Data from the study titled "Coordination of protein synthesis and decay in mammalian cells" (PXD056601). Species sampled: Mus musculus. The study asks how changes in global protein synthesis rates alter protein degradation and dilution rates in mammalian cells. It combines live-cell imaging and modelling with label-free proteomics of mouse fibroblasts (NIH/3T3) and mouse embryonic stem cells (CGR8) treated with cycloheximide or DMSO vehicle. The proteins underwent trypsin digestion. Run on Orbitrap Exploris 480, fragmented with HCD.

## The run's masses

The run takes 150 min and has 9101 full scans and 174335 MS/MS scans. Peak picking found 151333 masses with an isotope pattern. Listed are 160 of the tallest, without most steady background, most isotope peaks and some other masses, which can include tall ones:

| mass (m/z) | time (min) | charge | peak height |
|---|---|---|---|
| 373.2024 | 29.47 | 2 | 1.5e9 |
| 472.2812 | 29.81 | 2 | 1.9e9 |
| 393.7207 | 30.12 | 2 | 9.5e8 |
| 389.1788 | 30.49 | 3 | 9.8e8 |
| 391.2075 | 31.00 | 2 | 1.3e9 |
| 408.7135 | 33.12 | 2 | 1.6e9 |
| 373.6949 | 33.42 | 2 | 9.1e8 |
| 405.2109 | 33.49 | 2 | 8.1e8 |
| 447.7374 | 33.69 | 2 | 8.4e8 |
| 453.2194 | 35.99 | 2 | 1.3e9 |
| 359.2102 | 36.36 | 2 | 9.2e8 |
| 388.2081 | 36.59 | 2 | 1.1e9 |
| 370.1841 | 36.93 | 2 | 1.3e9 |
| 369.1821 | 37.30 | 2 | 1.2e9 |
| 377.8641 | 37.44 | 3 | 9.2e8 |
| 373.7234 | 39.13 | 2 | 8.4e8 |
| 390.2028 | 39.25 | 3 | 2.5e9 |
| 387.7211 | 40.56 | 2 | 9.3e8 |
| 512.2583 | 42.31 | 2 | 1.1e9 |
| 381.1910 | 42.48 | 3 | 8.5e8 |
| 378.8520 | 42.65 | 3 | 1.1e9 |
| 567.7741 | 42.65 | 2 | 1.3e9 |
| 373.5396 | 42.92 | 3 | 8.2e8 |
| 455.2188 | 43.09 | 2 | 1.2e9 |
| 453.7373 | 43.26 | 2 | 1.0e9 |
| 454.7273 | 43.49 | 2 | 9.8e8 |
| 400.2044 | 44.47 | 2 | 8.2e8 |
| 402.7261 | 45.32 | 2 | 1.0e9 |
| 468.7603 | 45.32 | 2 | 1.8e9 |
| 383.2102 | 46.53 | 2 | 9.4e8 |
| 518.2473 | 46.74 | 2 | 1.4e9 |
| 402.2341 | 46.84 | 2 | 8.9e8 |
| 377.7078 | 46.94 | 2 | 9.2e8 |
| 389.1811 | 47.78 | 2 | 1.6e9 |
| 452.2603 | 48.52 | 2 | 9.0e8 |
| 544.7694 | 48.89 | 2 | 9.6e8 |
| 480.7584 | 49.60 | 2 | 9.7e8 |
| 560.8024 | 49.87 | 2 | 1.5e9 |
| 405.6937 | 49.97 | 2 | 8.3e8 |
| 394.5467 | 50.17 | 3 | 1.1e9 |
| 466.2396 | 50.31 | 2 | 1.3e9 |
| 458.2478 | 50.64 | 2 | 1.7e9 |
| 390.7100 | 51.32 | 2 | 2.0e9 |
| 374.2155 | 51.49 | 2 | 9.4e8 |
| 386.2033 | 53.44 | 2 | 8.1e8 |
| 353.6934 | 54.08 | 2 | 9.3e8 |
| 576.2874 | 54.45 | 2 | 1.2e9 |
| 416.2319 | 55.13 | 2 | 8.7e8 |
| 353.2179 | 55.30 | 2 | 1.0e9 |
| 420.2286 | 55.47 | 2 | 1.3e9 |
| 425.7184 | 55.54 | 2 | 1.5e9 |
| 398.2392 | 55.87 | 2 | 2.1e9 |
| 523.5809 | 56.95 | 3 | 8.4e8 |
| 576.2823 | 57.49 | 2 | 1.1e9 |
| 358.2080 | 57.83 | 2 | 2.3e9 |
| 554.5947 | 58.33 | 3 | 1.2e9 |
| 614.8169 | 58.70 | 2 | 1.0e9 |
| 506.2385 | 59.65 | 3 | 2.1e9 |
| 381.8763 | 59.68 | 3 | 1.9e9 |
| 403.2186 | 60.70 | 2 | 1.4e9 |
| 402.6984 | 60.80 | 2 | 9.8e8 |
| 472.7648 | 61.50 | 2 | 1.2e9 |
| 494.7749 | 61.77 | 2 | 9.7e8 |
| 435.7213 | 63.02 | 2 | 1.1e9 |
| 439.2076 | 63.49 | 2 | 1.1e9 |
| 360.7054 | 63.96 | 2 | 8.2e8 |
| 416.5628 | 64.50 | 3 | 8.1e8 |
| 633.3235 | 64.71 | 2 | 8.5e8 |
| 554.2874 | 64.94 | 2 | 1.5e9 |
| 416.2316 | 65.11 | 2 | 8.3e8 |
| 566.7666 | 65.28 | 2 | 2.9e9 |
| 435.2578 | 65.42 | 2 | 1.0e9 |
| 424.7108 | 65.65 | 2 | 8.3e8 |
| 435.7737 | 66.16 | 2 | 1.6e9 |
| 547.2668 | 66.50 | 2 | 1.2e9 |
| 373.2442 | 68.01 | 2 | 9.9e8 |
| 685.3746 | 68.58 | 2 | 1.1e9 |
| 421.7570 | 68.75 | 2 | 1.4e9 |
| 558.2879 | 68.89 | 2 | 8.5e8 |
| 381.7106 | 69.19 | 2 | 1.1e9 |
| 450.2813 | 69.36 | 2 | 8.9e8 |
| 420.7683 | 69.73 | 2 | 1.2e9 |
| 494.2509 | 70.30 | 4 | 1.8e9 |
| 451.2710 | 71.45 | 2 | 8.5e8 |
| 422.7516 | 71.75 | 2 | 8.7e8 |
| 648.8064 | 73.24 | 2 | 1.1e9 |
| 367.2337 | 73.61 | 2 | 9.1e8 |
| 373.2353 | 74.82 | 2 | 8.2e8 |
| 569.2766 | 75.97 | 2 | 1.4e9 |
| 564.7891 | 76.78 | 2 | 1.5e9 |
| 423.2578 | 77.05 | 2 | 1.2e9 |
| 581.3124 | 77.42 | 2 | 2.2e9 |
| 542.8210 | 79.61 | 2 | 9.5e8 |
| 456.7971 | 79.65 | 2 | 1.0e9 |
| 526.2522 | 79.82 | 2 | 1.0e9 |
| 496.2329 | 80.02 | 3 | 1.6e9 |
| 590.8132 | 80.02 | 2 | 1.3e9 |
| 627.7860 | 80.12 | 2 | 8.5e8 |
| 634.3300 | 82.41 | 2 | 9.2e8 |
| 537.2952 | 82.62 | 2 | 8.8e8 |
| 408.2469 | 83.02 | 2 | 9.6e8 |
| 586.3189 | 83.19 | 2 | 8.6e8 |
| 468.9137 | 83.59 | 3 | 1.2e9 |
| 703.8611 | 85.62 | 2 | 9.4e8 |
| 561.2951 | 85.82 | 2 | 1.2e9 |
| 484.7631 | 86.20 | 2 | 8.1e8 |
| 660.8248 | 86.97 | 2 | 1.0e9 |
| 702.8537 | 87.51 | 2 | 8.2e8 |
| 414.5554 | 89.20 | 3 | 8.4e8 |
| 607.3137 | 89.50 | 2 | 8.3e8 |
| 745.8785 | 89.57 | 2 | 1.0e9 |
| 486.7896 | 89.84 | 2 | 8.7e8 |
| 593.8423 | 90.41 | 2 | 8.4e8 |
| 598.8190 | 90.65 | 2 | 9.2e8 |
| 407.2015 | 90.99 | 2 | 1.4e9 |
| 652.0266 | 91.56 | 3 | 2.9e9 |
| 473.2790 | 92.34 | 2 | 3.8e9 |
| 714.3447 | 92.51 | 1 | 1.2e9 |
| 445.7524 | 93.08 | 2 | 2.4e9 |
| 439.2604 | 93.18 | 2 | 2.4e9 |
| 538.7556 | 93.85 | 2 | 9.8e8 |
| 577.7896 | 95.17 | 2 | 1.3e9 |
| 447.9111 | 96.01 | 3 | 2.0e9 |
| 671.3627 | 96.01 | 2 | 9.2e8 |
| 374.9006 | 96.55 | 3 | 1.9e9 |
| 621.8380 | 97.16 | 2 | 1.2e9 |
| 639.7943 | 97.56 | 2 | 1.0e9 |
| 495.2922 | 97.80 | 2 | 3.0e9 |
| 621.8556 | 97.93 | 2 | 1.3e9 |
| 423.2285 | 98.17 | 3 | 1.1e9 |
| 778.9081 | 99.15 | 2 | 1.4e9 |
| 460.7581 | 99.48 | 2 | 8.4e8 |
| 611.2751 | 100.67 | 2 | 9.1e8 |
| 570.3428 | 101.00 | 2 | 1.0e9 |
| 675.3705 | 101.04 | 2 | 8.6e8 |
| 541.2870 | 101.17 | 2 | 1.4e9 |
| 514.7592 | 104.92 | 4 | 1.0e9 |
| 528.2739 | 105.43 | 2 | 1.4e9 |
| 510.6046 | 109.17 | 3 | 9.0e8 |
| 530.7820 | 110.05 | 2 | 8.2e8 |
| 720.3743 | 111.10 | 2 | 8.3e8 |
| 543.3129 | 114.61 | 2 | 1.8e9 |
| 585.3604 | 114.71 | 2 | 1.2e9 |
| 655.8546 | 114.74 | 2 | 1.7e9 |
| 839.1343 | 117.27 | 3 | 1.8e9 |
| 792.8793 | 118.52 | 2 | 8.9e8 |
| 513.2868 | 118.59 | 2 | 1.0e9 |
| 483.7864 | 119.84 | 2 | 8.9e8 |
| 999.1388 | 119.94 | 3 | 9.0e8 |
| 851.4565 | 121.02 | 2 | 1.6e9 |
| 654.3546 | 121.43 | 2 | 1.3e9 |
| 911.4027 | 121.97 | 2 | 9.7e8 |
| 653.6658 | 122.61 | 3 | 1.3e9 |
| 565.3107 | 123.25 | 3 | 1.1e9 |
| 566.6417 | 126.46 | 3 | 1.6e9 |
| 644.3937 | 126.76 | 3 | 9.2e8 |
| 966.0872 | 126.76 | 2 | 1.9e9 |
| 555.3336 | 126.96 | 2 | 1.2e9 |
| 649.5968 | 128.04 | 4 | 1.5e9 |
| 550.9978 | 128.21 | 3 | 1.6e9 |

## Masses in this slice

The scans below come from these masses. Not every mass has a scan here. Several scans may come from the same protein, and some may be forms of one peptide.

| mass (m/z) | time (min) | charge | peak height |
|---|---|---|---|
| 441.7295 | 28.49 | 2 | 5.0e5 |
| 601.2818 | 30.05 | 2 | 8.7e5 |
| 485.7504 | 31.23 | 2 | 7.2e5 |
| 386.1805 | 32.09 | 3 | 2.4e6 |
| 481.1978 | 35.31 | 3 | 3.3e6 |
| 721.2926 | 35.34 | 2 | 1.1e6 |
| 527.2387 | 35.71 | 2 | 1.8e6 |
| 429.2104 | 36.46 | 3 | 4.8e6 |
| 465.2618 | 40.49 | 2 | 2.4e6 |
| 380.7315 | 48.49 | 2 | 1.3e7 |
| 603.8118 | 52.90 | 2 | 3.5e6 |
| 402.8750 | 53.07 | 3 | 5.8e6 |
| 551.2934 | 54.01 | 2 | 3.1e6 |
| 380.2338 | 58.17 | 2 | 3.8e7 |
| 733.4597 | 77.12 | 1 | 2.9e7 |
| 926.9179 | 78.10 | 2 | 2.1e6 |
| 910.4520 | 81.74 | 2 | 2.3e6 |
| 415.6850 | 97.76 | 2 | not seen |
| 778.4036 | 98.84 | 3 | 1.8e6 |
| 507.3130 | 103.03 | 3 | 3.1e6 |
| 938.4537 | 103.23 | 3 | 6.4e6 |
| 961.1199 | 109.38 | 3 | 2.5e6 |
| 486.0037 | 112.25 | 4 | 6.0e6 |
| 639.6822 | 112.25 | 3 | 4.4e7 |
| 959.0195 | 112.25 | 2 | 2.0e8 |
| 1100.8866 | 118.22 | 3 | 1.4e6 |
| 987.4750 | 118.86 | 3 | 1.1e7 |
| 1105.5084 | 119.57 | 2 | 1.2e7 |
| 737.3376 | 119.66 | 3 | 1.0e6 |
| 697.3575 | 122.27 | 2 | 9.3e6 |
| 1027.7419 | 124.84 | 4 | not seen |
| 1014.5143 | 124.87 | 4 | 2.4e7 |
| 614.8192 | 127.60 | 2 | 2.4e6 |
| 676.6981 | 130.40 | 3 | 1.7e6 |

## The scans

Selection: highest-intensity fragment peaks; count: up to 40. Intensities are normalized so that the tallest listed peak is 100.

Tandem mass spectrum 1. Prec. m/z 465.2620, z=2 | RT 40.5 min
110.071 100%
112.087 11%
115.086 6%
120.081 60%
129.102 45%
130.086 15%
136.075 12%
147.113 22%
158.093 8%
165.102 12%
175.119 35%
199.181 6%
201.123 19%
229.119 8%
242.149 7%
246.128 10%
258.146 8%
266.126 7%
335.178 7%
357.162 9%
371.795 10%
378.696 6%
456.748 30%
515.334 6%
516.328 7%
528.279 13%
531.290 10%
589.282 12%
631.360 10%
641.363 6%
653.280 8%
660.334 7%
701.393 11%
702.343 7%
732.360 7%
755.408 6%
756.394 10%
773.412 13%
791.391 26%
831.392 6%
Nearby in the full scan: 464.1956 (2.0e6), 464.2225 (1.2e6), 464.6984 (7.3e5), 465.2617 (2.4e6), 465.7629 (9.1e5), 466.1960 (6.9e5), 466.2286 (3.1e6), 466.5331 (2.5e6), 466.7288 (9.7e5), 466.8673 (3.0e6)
Rank 1: RLEEINR
Probability correct: 0.95
Peak assignments: {"175.119": "y1", "456.748": "prec-NH3++", "528.279": "b4", "773.412": "y6", "112.087": "Imm-R-NH3", "531.290": "y4", "756.394": "y6-NH3", "158.093": "y1-NH3", "660.334": "y5", "641.363": "b5", "755.408": "b6", "378.696": "y6-NH3++"}

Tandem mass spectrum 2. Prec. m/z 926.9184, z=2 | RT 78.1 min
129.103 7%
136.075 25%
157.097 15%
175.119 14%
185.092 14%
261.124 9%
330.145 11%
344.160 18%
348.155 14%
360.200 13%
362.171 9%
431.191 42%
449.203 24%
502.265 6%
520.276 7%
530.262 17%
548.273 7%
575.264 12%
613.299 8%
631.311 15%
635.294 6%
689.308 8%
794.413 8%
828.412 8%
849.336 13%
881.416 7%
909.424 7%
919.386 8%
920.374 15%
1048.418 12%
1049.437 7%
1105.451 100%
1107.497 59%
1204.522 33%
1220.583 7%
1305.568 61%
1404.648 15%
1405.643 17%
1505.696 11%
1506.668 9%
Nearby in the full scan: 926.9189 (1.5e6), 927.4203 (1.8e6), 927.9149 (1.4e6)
Rank 1: GC(+57.02)TEGQLPEATFSDGQR
Probability correct: 0.90
Peak assignments: {"1107.497": "y10", "1405.643": "y13", "175.119": "y1", "360.200": "y3", "1220.583": "y11", "881.416": "y8"}

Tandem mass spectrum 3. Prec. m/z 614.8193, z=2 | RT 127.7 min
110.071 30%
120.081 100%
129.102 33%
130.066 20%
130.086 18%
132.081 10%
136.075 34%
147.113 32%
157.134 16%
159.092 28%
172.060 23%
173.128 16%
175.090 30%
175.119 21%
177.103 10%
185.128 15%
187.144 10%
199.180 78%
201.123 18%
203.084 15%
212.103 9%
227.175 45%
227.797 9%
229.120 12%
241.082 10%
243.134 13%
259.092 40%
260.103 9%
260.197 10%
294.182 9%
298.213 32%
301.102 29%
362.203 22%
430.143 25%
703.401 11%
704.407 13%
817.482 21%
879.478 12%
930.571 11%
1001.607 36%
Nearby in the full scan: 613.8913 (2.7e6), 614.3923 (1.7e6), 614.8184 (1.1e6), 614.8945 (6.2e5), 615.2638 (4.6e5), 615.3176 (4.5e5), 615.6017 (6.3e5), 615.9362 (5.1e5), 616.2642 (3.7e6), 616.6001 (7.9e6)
Rank 1: MAFDLIDYLK
Probability correct: 0.90
Peak assignments: {"120.081": "Imm-F", "136.075": "Imm-Y", "129.102": "y1-H2O", "147.113": "y1", "175.090": "a2", "130.086": "y1-NH3", "203.084": "b2", "879.478": "y7", "260.197": "y2"}

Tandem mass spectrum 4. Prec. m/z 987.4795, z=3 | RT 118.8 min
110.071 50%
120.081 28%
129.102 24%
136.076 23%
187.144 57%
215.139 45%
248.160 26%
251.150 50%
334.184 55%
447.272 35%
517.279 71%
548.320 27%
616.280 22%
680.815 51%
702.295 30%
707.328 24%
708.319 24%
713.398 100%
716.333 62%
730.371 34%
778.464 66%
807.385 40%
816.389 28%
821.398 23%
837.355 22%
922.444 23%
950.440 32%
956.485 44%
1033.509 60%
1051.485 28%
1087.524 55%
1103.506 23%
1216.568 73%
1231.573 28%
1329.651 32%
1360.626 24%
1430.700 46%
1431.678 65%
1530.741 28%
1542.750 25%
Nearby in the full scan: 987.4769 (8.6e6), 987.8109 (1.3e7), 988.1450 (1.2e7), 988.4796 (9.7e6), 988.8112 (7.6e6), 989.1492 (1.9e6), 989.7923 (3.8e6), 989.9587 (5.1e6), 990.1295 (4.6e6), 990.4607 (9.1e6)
Rank 1: LSQTSNVDKEEEAVTIEMNEPVHLTF
Probability correct: 0.90
Peak assignments: {"713.398": "y6", "1216.568": "y10", "517.279": "y4", "716.333": "b13++", "187.144": "int. TI-CO", "1087.524": "y9", "680.815": "b12++", "251.150": "int. HL", "110.071": "Imm-H", "1430.700": "y12", "215.139": "int. TI", "956.485": "y8", "807.385": "b15-H2O++", "447.272": "int. PVHL", "730.371": "b7", "1329.651": "y11", "816.389": "b15++", "1231.573": "b11", "1530.741": "b14", "1051.485": "b19-NH3++", "120.081": "Imm-F", "548.320": "int. PVHLT", "1360.626": "b12", "707.328": "b13-H2O++"}

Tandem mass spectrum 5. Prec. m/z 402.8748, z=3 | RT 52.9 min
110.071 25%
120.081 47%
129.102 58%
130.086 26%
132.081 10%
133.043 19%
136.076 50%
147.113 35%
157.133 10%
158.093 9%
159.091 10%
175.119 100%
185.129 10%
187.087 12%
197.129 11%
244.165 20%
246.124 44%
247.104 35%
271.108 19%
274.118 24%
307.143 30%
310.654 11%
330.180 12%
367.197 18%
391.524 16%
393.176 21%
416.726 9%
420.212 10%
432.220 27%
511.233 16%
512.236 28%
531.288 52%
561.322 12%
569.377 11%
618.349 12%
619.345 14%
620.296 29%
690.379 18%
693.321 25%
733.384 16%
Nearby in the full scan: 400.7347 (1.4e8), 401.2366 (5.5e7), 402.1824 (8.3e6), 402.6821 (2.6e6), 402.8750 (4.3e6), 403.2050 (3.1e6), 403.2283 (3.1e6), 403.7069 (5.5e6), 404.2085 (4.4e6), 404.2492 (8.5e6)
Rank 1: NPYVLSDKDR
Probability correct: 0.90
Peak assignments: {"175.119": "y1", "136.076": "Imm-Y", "620.296": "y5", "367.197": "y6++", "733.384": "y6", "310.654": "y5++", "416.726": "y7++", "158.093": "y1-NH3"}

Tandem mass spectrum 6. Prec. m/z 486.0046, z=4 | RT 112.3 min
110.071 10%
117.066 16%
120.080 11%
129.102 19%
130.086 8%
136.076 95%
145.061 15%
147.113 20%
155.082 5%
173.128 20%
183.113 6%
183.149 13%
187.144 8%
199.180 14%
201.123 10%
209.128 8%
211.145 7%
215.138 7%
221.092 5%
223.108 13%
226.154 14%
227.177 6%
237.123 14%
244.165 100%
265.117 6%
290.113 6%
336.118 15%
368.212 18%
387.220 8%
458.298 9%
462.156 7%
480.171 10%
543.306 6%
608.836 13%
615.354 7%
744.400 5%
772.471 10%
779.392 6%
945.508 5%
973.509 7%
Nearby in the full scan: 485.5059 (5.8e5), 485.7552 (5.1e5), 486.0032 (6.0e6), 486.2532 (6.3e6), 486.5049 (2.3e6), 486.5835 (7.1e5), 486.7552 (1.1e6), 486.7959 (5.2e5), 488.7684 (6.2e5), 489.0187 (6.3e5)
Rank 1: GSYGDLGGPIITTQVTIPK + an aluminium ion in place of three protons (+23.958 Da) (site open)
Probability correct: 0.40
Peak assignments: {"244.165": "y2", "136.076": "Imm-Y", "173.128": "int. VT-CO", "147.113": "y1", "129.102": "y1-H2O", "117.066": "a2", "145.061": "b2", "226.154": "y2-H2O", "199.180": "int. II-CO", "183.149": "int. PI-CO", "201.123": "int. VT", "458.298": "y4", "187.144": "int. IT-CO", "130.086": "y1-NH3", "215.138": "int. IT", "211.145": "int. PI", "290.113": "b3-H2O", "227.177": "int. II", "183.113": "int. VT-H2O", "155.082": "int. GP", "221.092": "int. YG"}

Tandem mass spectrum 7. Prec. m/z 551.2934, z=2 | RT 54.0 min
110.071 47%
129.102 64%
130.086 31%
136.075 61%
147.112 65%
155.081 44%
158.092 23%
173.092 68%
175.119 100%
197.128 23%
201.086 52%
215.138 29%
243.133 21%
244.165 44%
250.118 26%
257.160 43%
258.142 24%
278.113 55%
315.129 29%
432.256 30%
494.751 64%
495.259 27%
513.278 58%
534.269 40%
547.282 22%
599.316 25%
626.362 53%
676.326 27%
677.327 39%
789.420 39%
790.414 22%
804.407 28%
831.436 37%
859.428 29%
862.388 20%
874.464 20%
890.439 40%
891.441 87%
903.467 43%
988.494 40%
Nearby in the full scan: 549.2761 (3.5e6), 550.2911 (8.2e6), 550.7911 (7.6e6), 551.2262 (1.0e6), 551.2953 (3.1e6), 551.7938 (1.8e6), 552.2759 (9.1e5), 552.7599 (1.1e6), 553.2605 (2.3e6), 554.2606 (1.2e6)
Rank 1: no peptide assigned

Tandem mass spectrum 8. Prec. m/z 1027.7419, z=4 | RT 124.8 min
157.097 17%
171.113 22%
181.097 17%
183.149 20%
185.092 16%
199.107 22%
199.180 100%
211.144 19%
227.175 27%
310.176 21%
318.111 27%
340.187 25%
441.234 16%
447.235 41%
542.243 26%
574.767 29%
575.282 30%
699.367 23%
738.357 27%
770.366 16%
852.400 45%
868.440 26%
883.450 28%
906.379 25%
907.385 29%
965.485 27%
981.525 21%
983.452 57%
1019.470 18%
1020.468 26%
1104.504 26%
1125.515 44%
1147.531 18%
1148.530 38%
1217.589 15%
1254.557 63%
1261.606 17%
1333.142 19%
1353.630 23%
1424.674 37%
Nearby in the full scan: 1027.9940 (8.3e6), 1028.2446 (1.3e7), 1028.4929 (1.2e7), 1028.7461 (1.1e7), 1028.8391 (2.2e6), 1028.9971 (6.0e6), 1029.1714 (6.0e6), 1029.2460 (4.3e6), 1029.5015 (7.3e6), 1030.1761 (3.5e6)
Rank 1: IIPTLEEGLQLPSPTATSQLPLESDAVEC(+57.02)LNYQHYK + an iron(III) ion in place of three protons (+52.911 Da) (site open)
Probability correct: 0.40
Peak assignments: {"199.180": "a2", "1254.557": "y9", "983.452": "y16++", "852.400": "y6", "1125.515": "y8", "447.235": "y3", "1424.674": "y11", "907.385": "b8 M+1", "965.485": "y7", "738.357": "y5", "227.175": "b2", "542.243": "int. PLESD", "340.187": "int. PLE", "906.379": "b8", "1353.630": "y10", "199.107": "int. PT", "171.113": "int. GL", "310.176": "y2", "183.149": "int. IP-CO", "211.144": "int. IP", "1147.531": "b10", "1019.470": "b9", "181.097": "int. PT-H2O", "157.097": "int. PS-CO", "185.092": "int. PS"}

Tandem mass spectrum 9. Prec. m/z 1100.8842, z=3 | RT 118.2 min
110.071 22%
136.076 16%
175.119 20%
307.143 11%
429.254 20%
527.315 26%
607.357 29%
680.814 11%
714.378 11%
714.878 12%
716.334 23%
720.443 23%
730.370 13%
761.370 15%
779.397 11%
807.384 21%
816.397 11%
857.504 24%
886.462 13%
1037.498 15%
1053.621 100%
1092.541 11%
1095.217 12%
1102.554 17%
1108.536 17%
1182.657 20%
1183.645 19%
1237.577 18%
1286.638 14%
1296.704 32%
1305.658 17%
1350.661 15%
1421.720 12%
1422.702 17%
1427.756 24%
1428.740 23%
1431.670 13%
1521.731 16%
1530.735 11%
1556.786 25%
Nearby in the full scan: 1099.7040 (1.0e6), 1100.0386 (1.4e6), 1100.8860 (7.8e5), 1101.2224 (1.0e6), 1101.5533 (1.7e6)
Compared with scan 4, this peptide measures about 340.21 Da heavier. The peaks in common include scan 4's b7, b12++, b13++, b14 and b15++. Shifted by that mass: scan 4's y4 to 857.504 (y7 here), y6 to 1053.621 (y9 here), y8 to 1296.704 (y11 here), y9 to 1427.756 (y12 here), y10 to 1556.786 (y13 here).
Rank 1: LSQTSNVDKEEEAVTIEMNEPVHLTFALR
Probability correct: 0.99
Peak assignments: {"1053.621": "y9", "1296.704": "y11", "607.357": "y5", "527.315": "y9++", "1556.786": "y13", "857.504": "y7", "1427.756": "y12", "720.443": "y6", "716.334": "b13++", "110.071": "Imm-H", "807.384": "b15-H2O++", "1182.657": "y10", "429.254": "y7++", "175.119": "y1", "1102.554": "b10", "730.370": "b7", "1431.670": "b13", "1095.217": "prec-NH3+++", "714.878": "y12++ M+1", "1530.735": "b14", "680.814": "b12++", "714.378": "y12++", "816.397": "b15++"}

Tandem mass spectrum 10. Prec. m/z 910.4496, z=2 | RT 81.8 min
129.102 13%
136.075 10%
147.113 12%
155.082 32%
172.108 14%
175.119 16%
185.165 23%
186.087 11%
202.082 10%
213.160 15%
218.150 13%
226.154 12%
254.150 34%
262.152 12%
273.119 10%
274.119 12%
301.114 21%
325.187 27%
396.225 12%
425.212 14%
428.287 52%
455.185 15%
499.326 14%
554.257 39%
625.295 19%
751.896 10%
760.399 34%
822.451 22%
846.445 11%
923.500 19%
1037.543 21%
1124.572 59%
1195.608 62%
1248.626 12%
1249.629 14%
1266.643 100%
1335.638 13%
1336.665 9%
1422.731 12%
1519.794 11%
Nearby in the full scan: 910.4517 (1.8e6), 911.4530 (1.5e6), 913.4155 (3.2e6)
Rank 1: AGGDPGVAASNTGGGLLYSR
Probability correct: 0.99
Peak assignments: {"1266.643": "y13", "1195.608": "y12", "1124.572": "y11", "554.257": "b7", "254.150": "int. PGV", "760.399": "y16++", "155.082": "int. PG", "325.187": "int. PGVA", "822.451": "y8", "301.114": "b4", "1037.543": "y10", "625.295": "b8", "923.500": "y9", "175.119": "y1", "455.185": "b6", "425.212": "y3", "1249.629": "y13-NH3", "396.225": "int. PGVAA", "1422.731": "y15", "1248.626": "y13-H2O", "262.152": "y2", "1519.794": "y16", "186.087": "b3", "202.082": "int. SN", "273.119": "a4", "136.075": "Imm-Y"}

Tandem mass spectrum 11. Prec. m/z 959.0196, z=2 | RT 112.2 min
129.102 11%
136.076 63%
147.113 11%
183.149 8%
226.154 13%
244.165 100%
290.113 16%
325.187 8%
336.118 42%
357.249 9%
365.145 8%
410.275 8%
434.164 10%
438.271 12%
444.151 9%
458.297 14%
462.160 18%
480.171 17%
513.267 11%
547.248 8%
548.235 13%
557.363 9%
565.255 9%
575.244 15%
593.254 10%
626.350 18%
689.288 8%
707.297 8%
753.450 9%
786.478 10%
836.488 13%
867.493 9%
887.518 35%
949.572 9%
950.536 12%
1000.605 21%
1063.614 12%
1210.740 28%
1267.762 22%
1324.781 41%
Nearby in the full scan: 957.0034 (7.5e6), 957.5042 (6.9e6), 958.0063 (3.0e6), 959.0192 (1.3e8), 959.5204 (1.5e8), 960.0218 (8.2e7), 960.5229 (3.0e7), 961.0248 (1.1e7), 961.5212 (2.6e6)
Rank 1: GSYGDLGGPIITTQVTIPK
Probability correct: 0.99
Peak assignments: {"244.165": "y2", "136.076": "Imm-Y", "336.118": "int. YGD", "1324.781": "y13", "887.518": "y8", "1210.740": "y11", "1267.762": "y12", "1000.605": "y9", "462.160": "b5-H2O", "480.171": "b5", "290.113": "b3-H2O", "575.244": "b6-H2O", "458.297": "y4", "226.154": "y2-H2O", "129.102": "y1-H2O", "147.113": "y1", "593.254": "b6", "786.478": "y7", "357.249": "y3", "557.363": "y5", "689.288": "b8-H2O", "365.145": "b4", "325.187": "int. LGGP", "707.297": "b8"}

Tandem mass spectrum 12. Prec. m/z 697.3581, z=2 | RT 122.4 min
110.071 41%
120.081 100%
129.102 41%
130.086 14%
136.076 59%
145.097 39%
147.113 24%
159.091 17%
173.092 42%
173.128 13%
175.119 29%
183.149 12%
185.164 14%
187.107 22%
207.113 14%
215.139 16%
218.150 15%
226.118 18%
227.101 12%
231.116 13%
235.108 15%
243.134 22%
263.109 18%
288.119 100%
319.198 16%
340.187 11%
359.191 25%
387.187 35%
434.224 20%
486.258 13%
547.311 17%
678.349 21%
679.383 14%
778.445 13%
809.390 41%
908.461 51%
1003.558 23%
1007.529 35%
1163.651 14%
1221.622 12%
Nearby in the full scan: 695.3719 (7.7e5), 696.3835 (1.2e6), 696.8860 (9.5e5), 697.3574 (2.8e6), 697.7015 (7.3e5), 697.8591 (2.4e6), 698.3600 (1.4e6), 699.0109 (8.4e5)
Rank 1: TADVVVMMLDATK
Probability correct: 0.99
Peak assignments: {"288.119": "b3", "908.461": "y8", "173.092": "b2", "809.390": "y7", "129.102": "y1-H2O", "145.097": "a2", "1007.529": "y9", "387.187": "b4", "359.191": "a4", "147.113": "y1", "678.349": "y6", "434.224": "y4", "547.311": "y5", "319.198": "y3", "130.086": "y1-NH3", "231.116": "int. VM", "486.258": "b5", "1221.622": "y11"}

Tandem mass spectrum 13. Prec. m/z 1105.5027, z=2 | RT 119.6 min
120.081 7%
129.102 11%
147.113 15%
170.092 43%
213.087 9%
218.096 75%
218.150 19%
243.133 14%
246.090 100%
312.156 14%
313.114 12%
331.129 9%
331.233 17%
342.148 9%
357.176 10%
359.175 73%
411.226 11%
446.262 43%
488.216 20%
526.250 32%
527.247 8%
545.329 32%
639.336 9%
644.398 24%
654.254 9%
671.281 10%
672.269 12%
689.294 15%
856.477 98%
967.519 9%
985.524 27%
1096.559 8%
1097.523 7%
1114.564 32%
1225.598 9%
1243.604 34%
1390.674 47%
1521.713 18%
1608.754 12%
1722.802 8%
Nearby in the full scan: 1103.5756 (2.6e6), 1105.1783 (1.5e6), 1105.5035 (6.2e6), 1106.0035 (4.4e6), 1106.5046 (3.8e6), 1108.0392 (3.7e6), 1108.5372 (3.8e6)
Rank 1: NMIENSMFEEEPDVVDLAK
Probability correct: 0.99
Peak assignments: {"246.090": "b2", "856.477": "y8", "218.096": "a2", "359.175": "b3", "1390.674": "y12", "446.262": "y4", "1243.604": "y11", "526.250": "int. PDVVD", "545.329": "y5", "1114.564": "y10", "985.524": "y9", "644.398": "y6", "488.216": "b4", "218.150": "y2", "1521.713": "y13", "331.233": "y3", "689.294": "b6", "147.113": "y1", "312.156": "int. PDV", "243.133": "int. IE", "672.269": "b6-NH3", "1608.754": "y14", "411.226": "int. PDVV", "129.102": "y1-H2O", "357.176": "int. IEN", "671.281": "b6-H2O", "639.336": "int. PDVVDL", "213.087": "int. PD", "342.148": "b3-NH3", "1225.598": "y11-H2O", "1096.559": "y10-H2O", "1722.802": "y15", "120.081": "Imm-F"}

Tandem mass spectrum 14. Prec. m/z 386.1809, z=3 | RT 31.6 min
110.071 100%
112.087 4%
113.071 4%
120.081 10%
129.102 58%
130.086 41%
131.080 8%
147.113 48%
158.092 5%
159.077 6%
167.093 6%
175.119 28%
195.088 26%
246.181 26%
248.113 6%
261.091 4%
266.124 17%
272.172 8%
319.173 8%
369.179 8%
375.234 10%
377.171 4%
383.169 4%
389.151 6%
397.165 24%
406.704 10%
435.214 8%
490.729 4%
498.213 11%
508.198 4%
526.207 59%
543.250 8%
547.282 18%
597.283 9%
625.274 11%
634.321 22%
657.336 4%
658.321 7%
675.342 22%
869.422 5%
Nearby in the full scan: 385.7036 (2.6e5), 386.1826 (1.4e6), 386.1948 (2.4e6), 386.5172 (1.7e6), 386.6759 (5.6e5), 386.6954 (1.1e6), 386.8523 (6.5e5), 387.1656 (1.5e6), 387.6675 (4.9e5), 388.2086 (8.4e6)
Rank 1: ASEGHQGDSLR
Probability correct: 0.99
Peak assignments: {"110.071": "Imm-H", "175.119": "y1", "675.342": "y6", "547.282": "y5", "375.234": "y3", "406.704": "y7++", "435.214": "y8++", "131.080": "a2", "543.250": "y10++", "658.321": "y6-NH3", "159.077": "b2", "869.422": "y8", "158.092": "y1-NH3", "112.087": "Imm-R-NH3", "490.729": "y9-H2O++", "657.336": "y6-H2O"}
Probably co-isolated: HGAMEVK [z=2] - y1 147.113, b2 195.088, y2 246.181, b3 266.124, b4 397.165, b5 526.207, b6 625.274, y6 634.321

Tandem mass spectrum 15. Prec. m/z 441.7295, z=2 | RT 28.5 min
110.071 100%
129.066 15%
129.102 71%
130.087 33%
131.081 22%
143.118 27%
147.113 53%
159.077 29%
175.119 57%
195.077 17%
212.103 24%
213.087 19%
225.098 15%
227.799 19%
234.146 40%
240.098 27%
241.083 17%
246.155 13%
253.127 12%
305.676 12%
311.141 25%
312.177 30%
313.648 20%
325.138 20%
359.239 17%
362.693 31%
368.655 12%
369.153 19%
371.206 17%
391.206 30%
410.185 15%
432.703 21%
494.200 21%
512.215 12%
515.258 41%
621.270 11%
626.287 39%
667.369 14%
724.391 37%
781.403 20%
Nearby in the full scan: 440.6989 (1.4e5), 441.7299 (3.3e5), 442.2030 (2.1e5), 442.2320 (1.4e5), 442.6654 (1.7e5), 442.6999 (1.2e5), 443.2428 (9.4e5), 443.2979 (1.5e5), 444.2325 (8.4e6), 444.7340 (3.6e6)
Rank 1: TGGGGGHLAR
Probability correct: 0.99
Peak assignments: {"110.071": "Imm-H", "175.119": "y1", "724.391": "y8", "362.693": "y8++", "391.206": "y9++", "159.077": "b2", "131.081": "a2", "781.403": "y9", "369.153": "b6-H2O", "359.239": "y3", "667.369": "y7", "246.155": "y2", "305.676": "y6++"}

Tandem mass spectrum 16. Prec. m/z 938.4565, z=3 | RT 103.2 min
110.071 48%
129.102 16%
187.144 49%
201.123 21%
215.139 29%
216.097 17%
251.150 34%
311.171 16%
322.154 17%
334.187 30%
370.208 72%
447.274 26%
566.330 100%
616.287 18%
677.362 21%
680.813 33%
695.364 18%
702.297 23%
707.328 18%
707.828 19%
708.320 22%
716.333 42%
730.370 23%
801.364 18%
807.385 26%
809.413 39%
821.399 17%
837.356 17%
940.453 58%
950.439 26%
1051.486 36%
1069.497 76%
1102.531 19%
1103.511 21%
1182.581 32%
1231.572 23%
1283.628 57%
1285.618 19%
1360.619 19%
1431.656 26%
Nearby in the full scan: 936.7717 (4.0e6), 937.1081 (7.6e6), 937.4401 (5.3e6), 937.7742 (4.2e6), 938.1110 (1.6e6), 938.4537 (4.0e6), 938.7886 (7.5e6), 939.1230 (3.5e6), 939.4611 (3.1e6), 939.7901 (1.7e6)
Compared with scan 4, the neutral mass is about 147.07 Da lighter. The peaks in common include scan 4's b7, b11, b12, b12++ and b13++. Moved by the same mass: that scan's y4 to 370.208 (y3 here), y6 to 566.330 (y5 here), y8 to 809.413 (y7 here), y9 to 940.453 (y8 here), y10 to 1069.497 (y9 here).
Rank 1: LSQTSNVDKEEEAVTIEMNEPVHLT
Probability correct: 0.99
Peak assignments: {"566.330": "y5", "1069.497": "y9", "370.208": "y3", "940.453": "y8", "1283.628": "y11", "110.071": "Imm-H", "716.333": "b13++", "809.413": "y7", "1051.486": "y9-H2O", "251.150": "int. HL", "680.813": "b12++", "1182.581": "y10", "334.187": "int. PVH", "215.139": "y2-H2O", "1431.656": "b13", "807.385": "b15-H2O++", "730.370": "b7", "1231.572": "b11", "677.362": "y6-H2O", "201.123": "b2", "1360.619": "b12", "707.828": "b13-H2O++ M+1", "1102.531": "b10", "616.287": "b11++", "707.328": "b13-H2O++", "695.364": "y6", "216.097": "int. SQ", "311.171": "b3-H2O"}

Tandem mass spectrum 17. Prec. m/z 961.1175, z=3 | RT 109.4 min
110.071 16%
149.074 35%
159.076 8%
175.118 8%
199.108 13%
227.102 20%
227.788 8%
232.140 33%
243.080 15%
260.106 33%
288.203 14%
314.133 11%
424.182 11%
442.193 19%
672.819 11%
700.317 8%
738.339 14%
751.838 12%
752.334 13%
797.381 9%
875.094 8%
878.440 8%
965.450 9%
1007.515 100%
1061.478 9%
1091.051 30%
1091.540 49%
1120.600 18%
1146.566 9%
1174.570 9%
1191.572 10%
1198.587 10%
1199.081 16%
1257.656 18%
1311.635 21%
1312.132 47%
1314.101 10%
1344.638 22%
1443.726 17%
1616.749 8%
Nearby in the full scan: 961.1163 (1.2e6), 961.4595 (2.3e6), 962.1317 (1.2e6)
Rank 1: MQPESQPSDTSHLWHIPISYVTDGR
Probability correct: 0.90
Peak assignments: {"1007.515": "y9", "1312.132": "y23++ M+1", "260.106": "b2", "232.140": "y2", "1091.051": "y19++", "1311.635": "y23++", "227.102": "int. PE", "442.193": "int. QPES", "1120.600": "y10", "1257.656": "y11", "1443.726": "y12", "1199.081": "y21++ M+1", "110.071": "Imm-H", "243.080": "b2-NH3", "199.108": "int. PE-CO", "314.133": "int. PES", "1198.587": "y21++", "1146.566": "y20-NH3++", "797.381": "y7", "175.118": "y1"}

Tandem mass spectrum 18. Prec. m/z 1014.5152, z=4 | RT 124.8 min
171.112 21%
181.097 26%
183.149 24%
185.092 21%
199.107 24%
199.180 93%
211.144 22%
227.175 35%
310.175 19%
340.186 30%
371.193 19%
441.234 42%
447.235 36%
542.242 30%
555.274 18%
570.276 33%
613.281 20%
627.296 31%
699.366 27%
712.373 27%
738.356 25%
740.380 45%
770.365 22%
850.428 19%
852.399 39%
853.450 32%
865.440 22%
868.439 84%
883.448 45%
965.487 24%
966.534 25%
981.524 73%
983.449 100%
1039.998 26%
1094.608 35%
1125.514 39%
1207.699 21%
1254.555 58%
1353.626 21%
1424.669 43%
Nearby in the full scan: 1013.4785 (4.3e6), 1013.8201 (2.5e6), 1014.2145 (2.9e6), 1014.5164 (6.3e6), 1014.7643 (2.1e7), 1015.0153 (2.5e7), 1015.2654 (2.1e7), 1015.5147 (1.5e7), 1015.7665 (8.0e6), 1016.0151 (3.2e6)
Rank 1: IIPTLEEGLQLPSPTATSQLPLESDAVEC(+57.02)LNYQHYK
Probability correct: 0.90
Peak assignments: {"983.449": "y16++", "199.180": "a2", "1254.555": "y9", "1424.669": "y11", "441.234": "int. PTLE", "1125.514": "y8", "852.399": "y6", "447.235": "y3", "1094.608": "b10", "227.175": "b2", "570.276": "int. PTLEE", "627.296": "int. PTLEEG", "340.186": "int. PLE", "542.242": "int. PLESD", "181.097": "int. PT-H2O", "1039.998": "y17++", "738.356": "y5", "199.107": "int. PT", "183.149": "int. IP-CO", "965.487": "y7", "211.144": "int. IP", "171.112": "int. GL", "1207.699": "b11", "185.092": "int. PS", "1353.626": "y10", "613.281": "int. PLESDA", "310.175": "y2", "371.193": "int. PTAT", "555.274": "int. PSPTAT"}

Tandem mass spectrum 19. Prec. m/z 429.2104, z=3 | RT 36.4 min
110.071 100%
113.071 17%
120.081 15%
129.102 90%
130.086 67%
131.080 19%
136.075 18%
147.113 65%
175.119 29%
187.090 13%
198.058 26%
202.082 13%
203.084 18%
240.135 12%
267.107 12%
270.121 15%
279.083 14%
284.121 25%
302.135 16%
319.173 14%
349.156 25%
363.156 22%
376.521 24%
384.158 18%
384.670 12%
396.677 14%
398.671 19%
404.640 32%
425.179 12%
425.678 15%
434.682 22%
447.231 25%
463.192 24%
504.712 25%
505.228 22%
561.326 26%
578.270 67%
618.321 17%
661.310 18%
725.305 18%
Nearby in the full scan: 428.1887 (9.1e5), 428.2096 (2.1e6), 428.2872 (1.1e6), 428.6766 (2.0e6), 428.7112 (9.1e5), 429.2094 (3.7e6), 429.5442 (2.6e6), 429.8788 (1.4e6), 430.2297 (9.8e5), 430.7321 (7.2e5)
Rank 1: MAGVDQHEGTIK
Probability correct: 0.55
Peak assignments: {"110.071": "Imm-H", "129.102": "y1-H2O", "130.086": "y1-NH3", "147.113": "y1", "504.712": "b10-H2O++", "463.192": "b9++", "434.682": "b8++", "203.084": "b2", "425.678": "b8-H2O++", "425.179": "int. HEGT"}
Probably co-isolated: MM(+15.99)MQSGR [z=2] - y1 175.119, b2 279.083, y3 319.173, y4 447.231, y5 578.270, y6 725.305

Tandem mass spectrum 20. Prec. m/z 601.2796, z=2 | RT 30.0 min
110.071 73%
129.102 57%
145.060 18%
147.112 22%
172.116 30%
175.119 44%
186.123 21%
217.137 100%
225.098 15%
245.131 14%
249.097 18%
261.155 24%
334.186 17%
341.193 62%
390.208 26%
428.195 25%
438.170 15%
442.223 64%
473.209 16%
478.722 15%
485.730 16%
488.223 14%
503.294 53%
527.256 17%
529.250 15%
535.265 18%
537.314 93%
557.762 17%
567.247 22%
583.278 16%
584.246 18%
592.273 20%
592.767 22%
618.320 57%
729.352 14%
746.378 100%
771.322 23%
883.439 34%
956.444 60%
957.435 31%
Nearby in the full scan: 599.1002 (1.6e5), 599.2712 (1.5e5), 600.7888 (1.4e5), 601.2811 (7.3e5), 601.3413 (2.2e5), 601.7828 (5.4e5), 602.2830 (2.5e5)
Rank 1: SGSSHQDLSQR
Probability correct: 0.99
Peak assignments: {"746.378": "y6", "110.071": "Imm-H", "442.223": "y7++", "618.320": "y5", "503.294": "y4", "175.119": "y1", "883.439": "y7", "390.208": "y3", "592.767": "prec-NH3++", "592.273": "prec-H2O++", "145.060": "b2", "584.246": "b6", "557.762": "y10++", "485.730": "y8++", "529.250": "y9++", "225.098": "int. SH", "438.170": "b5-H2O", "729.352": "y6-NH3"}

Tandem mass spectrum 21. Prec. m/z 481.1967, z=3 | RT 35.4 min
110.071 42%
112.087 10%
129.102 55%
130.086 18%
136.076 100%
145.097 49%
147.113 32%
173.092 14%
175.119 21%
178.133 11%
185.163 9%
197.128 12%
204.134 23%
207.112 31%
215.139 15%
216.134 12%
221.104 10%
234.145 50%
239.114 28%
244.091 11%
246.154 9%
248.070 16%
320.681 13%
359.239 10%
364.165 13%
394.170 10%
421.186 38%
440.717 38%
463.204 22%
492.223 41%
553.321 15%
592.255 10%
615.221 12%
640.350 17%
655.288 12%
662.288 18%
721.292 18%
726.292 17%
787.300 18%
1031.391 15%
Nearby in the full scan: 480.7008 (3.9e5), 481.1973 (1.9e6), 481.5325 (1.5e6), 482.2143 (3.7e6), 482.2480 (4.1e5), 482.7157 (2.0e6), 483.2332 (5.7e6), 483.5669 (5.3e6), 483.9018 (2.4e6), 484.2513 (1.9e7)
Rank 1: TATHTC(+57.02)DYAGC(+57.02)GK
Probability correct: 0.99
Peak assignments: {"136.076": "Imm-Y", "129.102": "y1-H2O", "145.097": "a2", "110.071": "Imm-H", "492.223": "y5", "421.186": "y4", "147.113": "y1", "239.114": "int. TH", "204.134": "y2", "130.086": "y1-NH3", "721.292": "prec++", "787.300": "b7", "1031.391": "y9", "173.092": "b2", "364.165": "y3", "655.288": "y6", "221.104": "int. TH-H2O"}

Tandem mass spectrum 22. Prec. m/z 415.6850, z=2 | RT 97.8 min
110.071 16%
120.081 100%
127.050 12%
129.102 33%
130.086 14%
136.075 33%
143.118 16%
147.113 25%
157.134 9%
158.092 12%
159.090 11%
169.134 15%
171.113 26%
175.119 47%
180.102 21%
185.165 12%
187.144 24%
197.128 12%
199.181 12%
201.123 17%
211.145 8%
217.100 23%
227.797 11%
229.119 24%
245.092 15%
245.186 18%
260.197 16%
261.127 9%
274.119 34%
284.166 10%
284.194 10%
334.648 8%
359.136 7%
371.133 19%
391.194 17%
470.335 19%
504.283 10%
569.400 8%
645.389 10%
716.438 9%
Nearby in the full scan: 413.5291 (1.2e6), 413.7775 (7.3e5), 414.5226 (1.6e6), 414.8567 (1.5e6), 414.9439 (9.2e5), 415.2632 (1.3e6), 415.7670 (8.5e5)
Rank 1: unknown

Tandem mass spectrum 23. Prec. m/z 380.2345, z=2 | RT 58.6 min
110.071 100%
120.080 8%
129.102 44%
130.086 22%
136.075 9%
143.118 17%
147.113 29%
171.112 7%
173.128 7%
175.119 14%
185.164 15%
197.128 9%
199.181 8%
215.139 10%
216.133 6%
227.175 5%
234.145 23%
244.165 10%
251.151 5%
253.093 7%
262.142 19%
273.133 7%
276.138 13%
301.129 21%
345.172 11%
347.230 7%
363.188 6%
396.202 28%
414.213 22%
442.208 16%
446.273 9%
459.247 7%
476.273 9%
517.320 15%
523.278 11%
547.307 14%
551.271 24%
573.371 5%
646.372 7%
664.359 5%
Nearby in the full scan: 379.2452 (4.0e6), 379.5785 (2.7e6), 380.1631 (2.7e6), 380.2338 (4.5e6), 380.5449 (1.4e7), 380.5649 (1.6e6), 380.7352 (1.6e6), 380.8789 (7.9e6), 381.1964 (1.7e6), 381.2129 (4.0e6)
Rank 1: LGLELSK
Probability correct: 0.70
Competing matches: IGLELSK, probability 0.30
Peak assignments for the leading candidate: {"129.102": "y1-H2O", "147.113": "y1", "234.145": "y2", "130.086": "y1-NH3", "143.118": "a2", "476.273": "y4", "171.112": "b2", "459.247": "y4-NH3", "347.230": "y3", "646.372": "y6", "216.133": "y2-H2O"}

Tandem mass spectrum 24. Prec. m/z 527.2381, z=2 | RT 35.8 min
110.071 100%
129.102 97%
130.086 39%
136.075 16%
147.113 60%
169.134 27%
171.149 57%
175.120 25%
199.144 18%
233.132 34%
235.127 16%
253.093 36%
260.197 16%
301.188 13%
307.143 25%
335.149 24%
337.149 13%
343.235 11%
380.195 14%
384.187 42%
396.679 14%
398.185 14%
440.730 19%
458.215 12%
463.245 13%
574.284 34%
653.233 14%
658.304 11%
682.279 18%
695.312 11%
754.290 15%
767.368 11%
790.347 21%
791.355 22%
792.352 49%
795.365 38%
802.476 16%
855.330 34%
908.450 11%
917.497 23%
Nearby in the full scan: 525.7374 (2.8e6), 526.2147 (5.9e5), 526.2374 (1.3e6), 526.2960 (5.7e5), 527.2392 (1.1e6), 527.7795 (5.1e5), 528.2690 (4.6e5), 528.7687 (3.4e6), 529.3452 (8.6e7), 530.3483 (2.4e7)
Rank 1: VVTTC(+57.02)ADC(+57.02)K
Probability correct: 0.99
Peak assignments: {"129.102": "y1-H2O", "147.113": "y1", "171.149": "a2", "130.086": "y1-NH3", "855.330": "y7", "307.143": "y2", "199.144": "b2", "754.290": "y6", "653.233": "y5"}

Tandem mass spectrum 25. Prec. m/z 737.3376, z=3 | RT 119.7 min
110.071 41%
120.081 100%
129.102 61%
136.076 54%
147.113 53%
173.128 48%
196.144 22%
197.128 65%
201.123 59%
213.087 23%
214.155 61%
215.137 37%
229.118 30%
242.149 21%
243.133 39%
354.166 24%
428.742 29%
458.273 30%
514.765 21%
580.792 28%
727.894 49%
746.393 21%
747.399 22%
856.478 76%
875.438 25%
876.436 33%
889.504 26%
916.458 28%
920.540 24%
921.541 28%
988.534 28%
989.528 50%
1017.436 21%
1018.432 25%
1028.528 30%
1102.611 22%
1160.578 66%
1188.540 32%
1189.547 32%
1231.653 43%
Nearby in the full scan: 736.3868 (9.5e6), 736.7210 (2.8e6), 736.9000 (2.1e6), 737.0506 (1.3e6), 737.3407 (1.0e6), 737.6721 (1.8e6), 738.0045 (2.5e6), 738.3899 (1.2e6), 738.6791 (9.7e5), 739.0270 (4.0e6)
Rank 1: NMIENSMFEEEPDVVDLAK
Probability correct: 0.60
Peak assignments: {"120.081": "Imm-F", "856.478": "y8", "129.102": "y1-H2O", "201.123": "y2-NH3", "147.113": "y1", "428.742": "y8++"}

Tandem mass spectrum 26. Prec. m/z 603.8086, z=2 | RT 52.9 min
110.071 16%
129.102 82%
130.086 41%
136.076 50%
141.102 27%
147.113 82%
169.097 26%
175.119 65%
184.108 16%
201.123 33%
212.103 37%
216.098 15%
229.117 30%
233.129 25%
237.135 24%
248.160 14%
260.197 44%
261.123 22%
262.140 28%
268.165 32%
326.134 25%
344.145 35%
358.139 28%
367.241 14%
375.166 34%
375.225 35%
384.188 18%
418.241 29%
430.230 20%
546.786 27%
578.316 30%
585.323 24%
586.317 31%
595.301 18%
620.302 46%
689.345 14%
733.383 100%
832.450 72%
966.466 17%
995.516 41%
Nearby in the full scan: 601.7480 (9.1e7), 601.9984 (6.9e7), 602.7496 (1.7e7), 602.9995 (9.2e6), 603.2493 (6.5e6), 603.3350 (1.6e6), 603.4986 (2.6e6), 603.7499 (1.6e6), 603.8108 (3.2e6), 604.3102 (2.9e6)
Same neutral mass as scan 5, in a different charge state and at about the same time. Recurring here: scan 5's y1, y5 and y6.
Rank 1: NPYVLSDKDR
Probability correct: 0.99
Peak assignments: {"733.383": "y6", "832.450": "y7", "175.119": "y1", "136.076": "Imm-Y", "620.302": "y5", "995.516": "y8", "212.103": "b2", "375.166": "b3", "201.123": "int. LS", "418.241": "y3", "358.139": "b3-NH3", "546.786": "y9++", "233.129": "int. PY-CO", "261.123": "int. PY", "595.301": "prec-NH3++", "184.108": "a2"}

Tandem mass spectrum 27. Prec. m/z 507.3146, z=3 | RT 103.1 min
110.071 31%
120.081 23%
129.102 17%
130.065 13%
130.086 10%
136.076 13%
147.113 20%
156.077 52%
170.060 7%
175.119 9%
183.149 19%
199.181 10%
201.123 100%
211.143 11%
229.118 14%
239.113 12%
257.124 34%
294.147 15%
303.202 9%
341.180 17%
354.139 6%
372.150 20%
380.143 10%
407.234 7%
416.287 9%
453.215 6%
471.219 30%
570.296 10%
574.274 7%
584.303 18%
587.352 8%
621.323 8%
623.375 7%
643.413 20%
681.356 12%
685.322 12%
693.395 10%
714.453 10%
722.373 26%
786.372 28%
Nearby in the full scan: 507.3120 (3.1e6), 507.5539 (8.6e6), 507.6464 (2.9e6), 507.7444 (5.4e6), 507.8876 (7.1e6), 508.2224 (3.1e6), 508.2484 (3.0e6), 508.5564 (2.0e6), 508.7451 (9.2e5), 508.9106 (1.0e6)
Rank 1: LLIHQ(+0.98)SLAGGIIGVK
Probability correct: 0.55
Competing matches: LLIHQSLAGGIIGVK picked at isotope +1, probability 0.30
Peak assignments for the leading candidate: {"110.071": "Imm-H", "147.113": "y1", "643.413": "y7", "129.102": "y1-H2O", "199.181": "a2", "714.453": "y8", "693.395": "b6", "130.086": "y1-NH3", "416.287": "y4", "303.202": "y3"}

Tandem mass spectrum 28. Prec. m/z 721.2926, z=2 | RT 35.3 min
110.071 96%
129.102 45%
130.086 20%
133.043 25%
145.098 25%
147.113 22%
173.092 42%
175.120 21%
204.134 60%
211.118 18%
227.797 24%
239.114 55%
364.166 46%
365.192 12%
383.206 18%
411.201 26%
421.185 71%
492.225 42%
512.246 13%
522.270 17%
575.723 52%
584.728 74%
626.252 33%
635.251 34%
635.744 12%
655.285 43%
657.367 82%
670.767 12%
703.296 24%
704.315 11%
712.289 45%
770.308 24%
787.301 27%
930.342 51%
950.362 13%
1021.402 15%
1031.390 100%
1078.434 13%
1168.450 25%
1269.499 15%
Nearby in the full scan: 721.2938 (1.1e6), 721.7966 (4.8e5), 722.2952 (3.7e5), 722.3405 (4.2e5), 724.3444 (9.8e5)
The same neutral mass as scan 21, at another charge and at about the same time. The peaks in common include that scan's b7, y1, y2, y3, y4, y5, y6 and y9.
Rank 1: TATHTC(+57.02)DYAGC(+57.02)GK
Probability correct: 0.99
Peak assignments: {"1031.390": "y9", "110.071": "Imm-H", "584.728": "y10++", "421.185": "y4", "204.134": "y2", "239.114": "int. TH", "575.723": "y10-H2O++", "930.342": "y8", "364.166": "y3", "712.289": "prec-H2O++", "129.102": "y1-H2O", "655.285": "y6", "492.225": "y5", "173.092": "b2", "635.251": "y11++", "626.252": "y11-H2O++", "787.301": "b7", "411.201": "b4", "1168.450": "y10", "133.043": "Imm-C(cam)", "145.098": "a2", "770.308": "y7", "147.113": "y1", "130.086": "y1-NH3", "383.206": "a4", "211.118": "int. TH-CO", "1269.499": "y11", "1021.402": "b9", "512.246": "b5", "1078.434": "b10", "950.362": "b8", "670.767": "y12++"}

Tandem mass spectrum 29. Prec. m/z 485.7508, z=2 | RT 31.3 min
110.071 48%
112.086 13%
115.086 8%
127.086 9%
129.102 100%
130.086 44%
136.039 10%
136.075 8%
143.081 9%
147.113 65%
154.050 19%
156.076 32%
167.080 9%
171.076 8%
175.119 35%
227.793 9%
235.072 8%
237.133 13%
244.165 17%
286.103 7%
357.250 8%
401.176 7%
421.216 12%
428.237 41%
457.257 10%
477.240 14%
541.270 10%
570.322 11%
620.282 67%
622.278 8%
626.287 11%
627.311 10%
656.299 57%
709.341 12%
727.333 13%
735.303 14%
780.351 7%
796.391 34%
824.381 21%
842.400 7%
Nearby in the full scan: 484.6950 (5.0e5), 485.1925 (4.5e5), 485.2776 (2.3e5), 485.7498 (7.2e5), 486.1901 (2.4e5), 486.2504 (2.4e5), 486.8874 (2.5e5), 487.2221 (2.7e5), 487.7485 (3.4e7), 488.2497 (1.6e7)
Rank 1: DERPTGPAK
Probability correct: 0.99
Peak assignments: {"129.102": "y1-H2O", "147.113": "y1", "656.299": "b6", "130.086": "y1-NH3", "428.237": "y8++", "796.391": "a8", "824.381": "b8", "477.240": "prec-NH3++", "112.086": "Imm-R-NH3", "570.322": "y6", "401.176": "b3"}

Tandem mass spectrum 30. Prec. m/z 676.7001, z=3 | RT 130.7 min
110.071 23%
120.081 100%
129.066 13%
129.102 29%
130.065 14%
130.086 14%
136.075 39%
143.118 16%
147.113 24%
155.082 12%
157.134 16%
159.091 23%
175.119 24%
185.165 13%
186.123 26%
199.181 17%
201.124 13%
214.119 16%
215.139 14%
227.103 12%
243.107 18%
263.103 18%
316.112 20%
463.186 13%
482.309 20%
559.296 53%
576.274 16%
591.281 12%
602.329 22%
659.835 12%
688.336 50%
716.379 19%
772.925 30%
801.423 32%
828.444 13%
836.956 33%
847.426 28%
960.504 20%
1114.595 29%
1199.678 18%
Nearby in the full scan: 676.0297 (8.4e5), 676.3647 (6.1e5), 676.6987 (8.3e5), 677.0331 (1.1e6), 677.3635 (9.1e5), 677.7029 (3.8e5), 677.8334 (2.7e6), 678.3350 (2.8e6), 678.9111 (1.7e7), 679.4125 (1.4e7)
Rank 1: GANIQLLDLPGIIEGAAQGR with a sodium ion in place of a proton (+21.982 Da); the site is not settled
Probability correct: 0.90
Peak assignments: {"559.296": "y6", "688.336": "y7", "836.956": "y16++", "801.423": "y8", "772.925": "y15++", "1114.595": "b11", "847.426": "b8", "175.119": "y1", "960.504": "b9", "716.379": "y14++", "243.107": "b3", "828.444": "y16-NH3++", "129.066": "b2", "155.082": "int. PG", "659.835": "y13++"}

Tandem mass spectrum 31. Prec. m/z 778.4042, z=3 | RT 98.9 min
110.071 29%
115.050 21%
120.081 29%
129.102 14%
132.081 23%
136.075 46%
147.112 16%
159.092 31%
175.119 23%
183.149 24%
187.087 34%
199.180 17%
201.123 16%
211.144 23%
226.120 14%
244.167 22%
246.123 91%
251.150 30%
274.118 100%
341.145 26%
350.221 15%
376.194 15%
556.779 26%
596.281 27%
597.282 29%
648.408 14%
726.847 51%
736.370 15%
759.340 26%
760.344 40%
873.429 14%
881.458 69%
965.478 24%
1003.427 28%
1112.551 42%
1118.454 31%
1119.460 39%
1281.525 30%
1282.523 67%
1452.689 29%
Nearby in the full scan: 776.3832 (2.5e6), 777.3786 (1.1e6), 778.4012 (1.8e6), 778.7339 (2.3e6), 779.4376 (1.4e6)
Rank 1: LPSVAAVGSVPQDPAAHMSITER
Probability correct: 0.90
Peak assignments: {"726.847": "y13++", "1112.551": "y10", "110.071": "Imm-H", "1452.689": "y13", "556.779": "y10++", "341.145": "int. PQD", "183.149": "a2", "175.119": "y1", "211.144": "b2", "736.370": "y6", "873.429": "y7"}

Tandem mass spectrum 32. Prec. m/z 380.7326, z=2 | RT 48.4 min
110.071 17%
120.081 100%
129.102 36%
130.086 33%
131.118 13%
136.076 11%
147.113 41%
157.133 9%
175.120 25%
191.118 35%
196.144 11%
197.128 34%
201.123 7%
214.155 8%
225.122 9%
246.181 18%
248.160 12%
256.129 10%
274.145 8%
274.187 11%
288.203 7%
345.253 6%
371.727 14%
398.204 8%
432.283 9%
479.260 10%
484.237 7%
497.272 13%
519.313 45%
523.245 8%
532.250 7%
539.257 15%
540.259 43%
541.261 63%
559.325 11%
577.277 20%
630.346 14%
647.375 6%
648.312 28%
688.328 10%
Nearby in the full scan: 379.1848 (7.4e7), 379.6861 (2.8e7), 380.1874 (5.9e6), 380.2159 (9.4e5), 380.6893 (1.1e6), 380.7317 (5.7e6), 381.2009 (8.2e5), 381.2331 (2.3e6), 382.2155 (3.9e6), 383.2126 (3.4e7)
Rank 1: QLSSVVK
Probability correct: 0.99
Peak assignments: {"519.313": "y5", "147.113": "y1", "129.102": "y1-H2O", "130.086": "y1-NH3", "246.181": "y2", "371.727": "prec-H2O++", "497.272": "b5-H2O", "225.122": "b2-NH3", "432.283": "y4", "214.155": "a2", "398.204": "b4-H2O", "345.253": "y3"}

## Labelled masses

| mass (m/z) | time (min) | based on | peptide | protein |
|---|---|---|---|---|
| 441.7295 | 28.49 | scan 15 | TGGGGGHLAR | Bptf |
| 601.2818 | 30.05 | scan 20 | SGSSHQDLSQR | Prps2 |
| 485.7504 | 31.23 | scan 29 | DERPTGPAK | Dcaf5 |
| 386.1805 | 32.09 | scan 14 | ASEGHQGDSLR | Bptf |
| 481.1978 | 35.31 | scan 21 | TATHTC(+57.02)DYAGC(+57.02)GK | Klf4 |
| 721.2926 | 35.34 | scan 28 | TATHTC(+57.02)DYAGC(+57.02)GK | Klf4 |
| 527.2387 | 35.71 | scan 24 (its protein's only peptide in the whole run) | VVTTC(+57.02)ADC(+57.02)K | Wdr76 (rests on one peptide) |
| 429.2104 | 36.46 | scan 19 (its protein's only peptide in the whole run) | MAGVDQHEGTIK (uncertain) | Abhd14b, if the peptide is right (rests on one peptide) |
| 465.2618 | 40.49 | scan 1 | RLEEINR | Aif1l (or a close relative) |
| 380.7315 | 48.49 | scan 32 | QLSSVVK | Abhd11 |
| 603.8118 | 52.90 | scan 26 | NPYVLSDKDR | Lnpep |
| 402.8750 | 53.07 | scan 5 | NPYVLSDKDR | Lnpep |
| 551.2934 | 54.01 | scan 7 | unknown | - |
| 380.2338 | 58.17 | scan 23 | LGLELSK (I or L uncertain) | a variant or close relative of Prps2 |
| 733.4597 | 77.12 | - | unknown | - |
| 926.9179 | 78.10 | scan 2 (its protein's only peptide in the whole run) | GC(+57.02)TEGQLPEATFSDGQR | Wdr81 (rests on one peptide) |
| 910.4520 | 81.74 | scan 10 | AGGDPGVAASNTGGGLLYSR | Klf4 |
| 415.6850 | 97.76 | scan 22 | unknown | - |
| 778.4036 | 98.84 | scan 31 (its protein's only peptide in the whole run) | LPSVAAVGSVPQDPAAHMSITER | Lrba (rests on one peptide) |
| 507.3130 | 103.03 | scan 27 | LLIHQ(+0.98)SLAGGIIGVK (uncertain) | Hnrnpk |
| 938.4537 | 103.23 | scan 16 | LSQTSNVDKEEEAVTIEMNEPVHLT | Pcna |
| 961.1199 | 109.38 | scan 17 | MQPESQPSDTSHLWHIPISYVTDGR | Lnpep |
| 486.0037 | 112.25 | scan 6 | GSYGDLGGPIITTQVTIPK with an aluminium ion in place of three protons (+23.958 Da); the site is not settled (only a guess) | Hnrnpk, if the peptide is right |
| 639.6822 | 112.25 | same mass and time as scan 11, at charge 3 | GSYGDLGGPIITTQVTIPK | Hnrnpk |
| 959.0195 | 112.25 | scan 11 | GSYGDLGGPIITTQVTIPK | Hnrnpk |
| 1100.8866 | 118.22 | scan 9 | LSQTSNVDKEEEAVTIEMNEPVHLTFALR | Pcna |
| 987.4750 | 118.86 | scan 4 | LSQTSNVDKEEEAVTIEMNEPVHLTF | Pcna |
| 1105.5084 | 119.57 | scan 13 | NMIENSMFEEEPDVVDLAK | Lnpep |
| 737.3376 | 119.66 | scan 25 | NMIENSMFEEEPDVVDLAK (uncertain) | Lnpep, if the peptide is right |
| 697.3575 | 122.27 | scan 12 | TADVVVMMLDATK | Drg2 |
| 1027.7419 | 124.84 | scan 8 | IIPTLEEGLQLPSPTATSQLPLESDAVEC(+57.02)LNYQHYK plus an iron(III) ion in place of three protons (+52.911 Da), site not determined (only a guess) | Hnrnpk, if the peptide is right |
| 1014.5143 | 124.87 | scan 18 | IIPTLEEGLQLPSPTATSQLPLESDAVEC(+57.02)LNYQHYK | Hnrnpk |
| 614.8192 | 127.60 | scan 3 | MAFDLIDYLK | Lnpep |
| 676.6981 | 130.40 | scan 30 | GANIQLLDLPGIIEGAAQGR with a sodium ion in place of a proton (+21.982 Da) (unlocalised) | Drg2 |

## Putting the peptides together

- Scans 3, 5, 13, 17 and 26: 4 peptides of Leucyl-cystinyl aminopeptidase (Lnpep, Q8C129). These scans cover residues 14-32, 639-663, 719-728 and 748-757 of its 1025 residues. Scan 25 may belong here too.
- Scans 4, 9 and 16: 3 peptides of Proliferating cell nuclear antigen (Pcna, P17918). These scans cover residues 182-210 of its 261 residues.
- Scans 10, 21 and 28: 2 peptides of Krueppel-like factor 4 (Klf4, Q60793). These scans cover residues 153-172 and 397-409 of its 483 residues.
- Scans 11, 18 and 27: 3 peptides of Heterogeneous nuclear ribonucleoprotein K (Hnrnpk, P61979). These scans cover residues 104-139, 149-163 and 378-396 of its 463 residues. Scans 6 and 8 may belong here too.
- Scans 12 and 30: 2 peptides of Developmentally-regulated GTP-binding protein 2 (Drg2, Q9QXB9). These scans cover residues 108-127 and 139-151 of its 364 residues.
- Scans 14 and 15: 2 peptides of Bromodomain PHD finger transcription factor (Bptf, A2A654). These scans cover residues 114-123 and 1239-1249 of its 3036 residues.
- Scans 20 and 23: 2 peptides of Ribose-phosphate pyrophosphokinase 2 (Prps2, Q9CS42) or of its close relatives.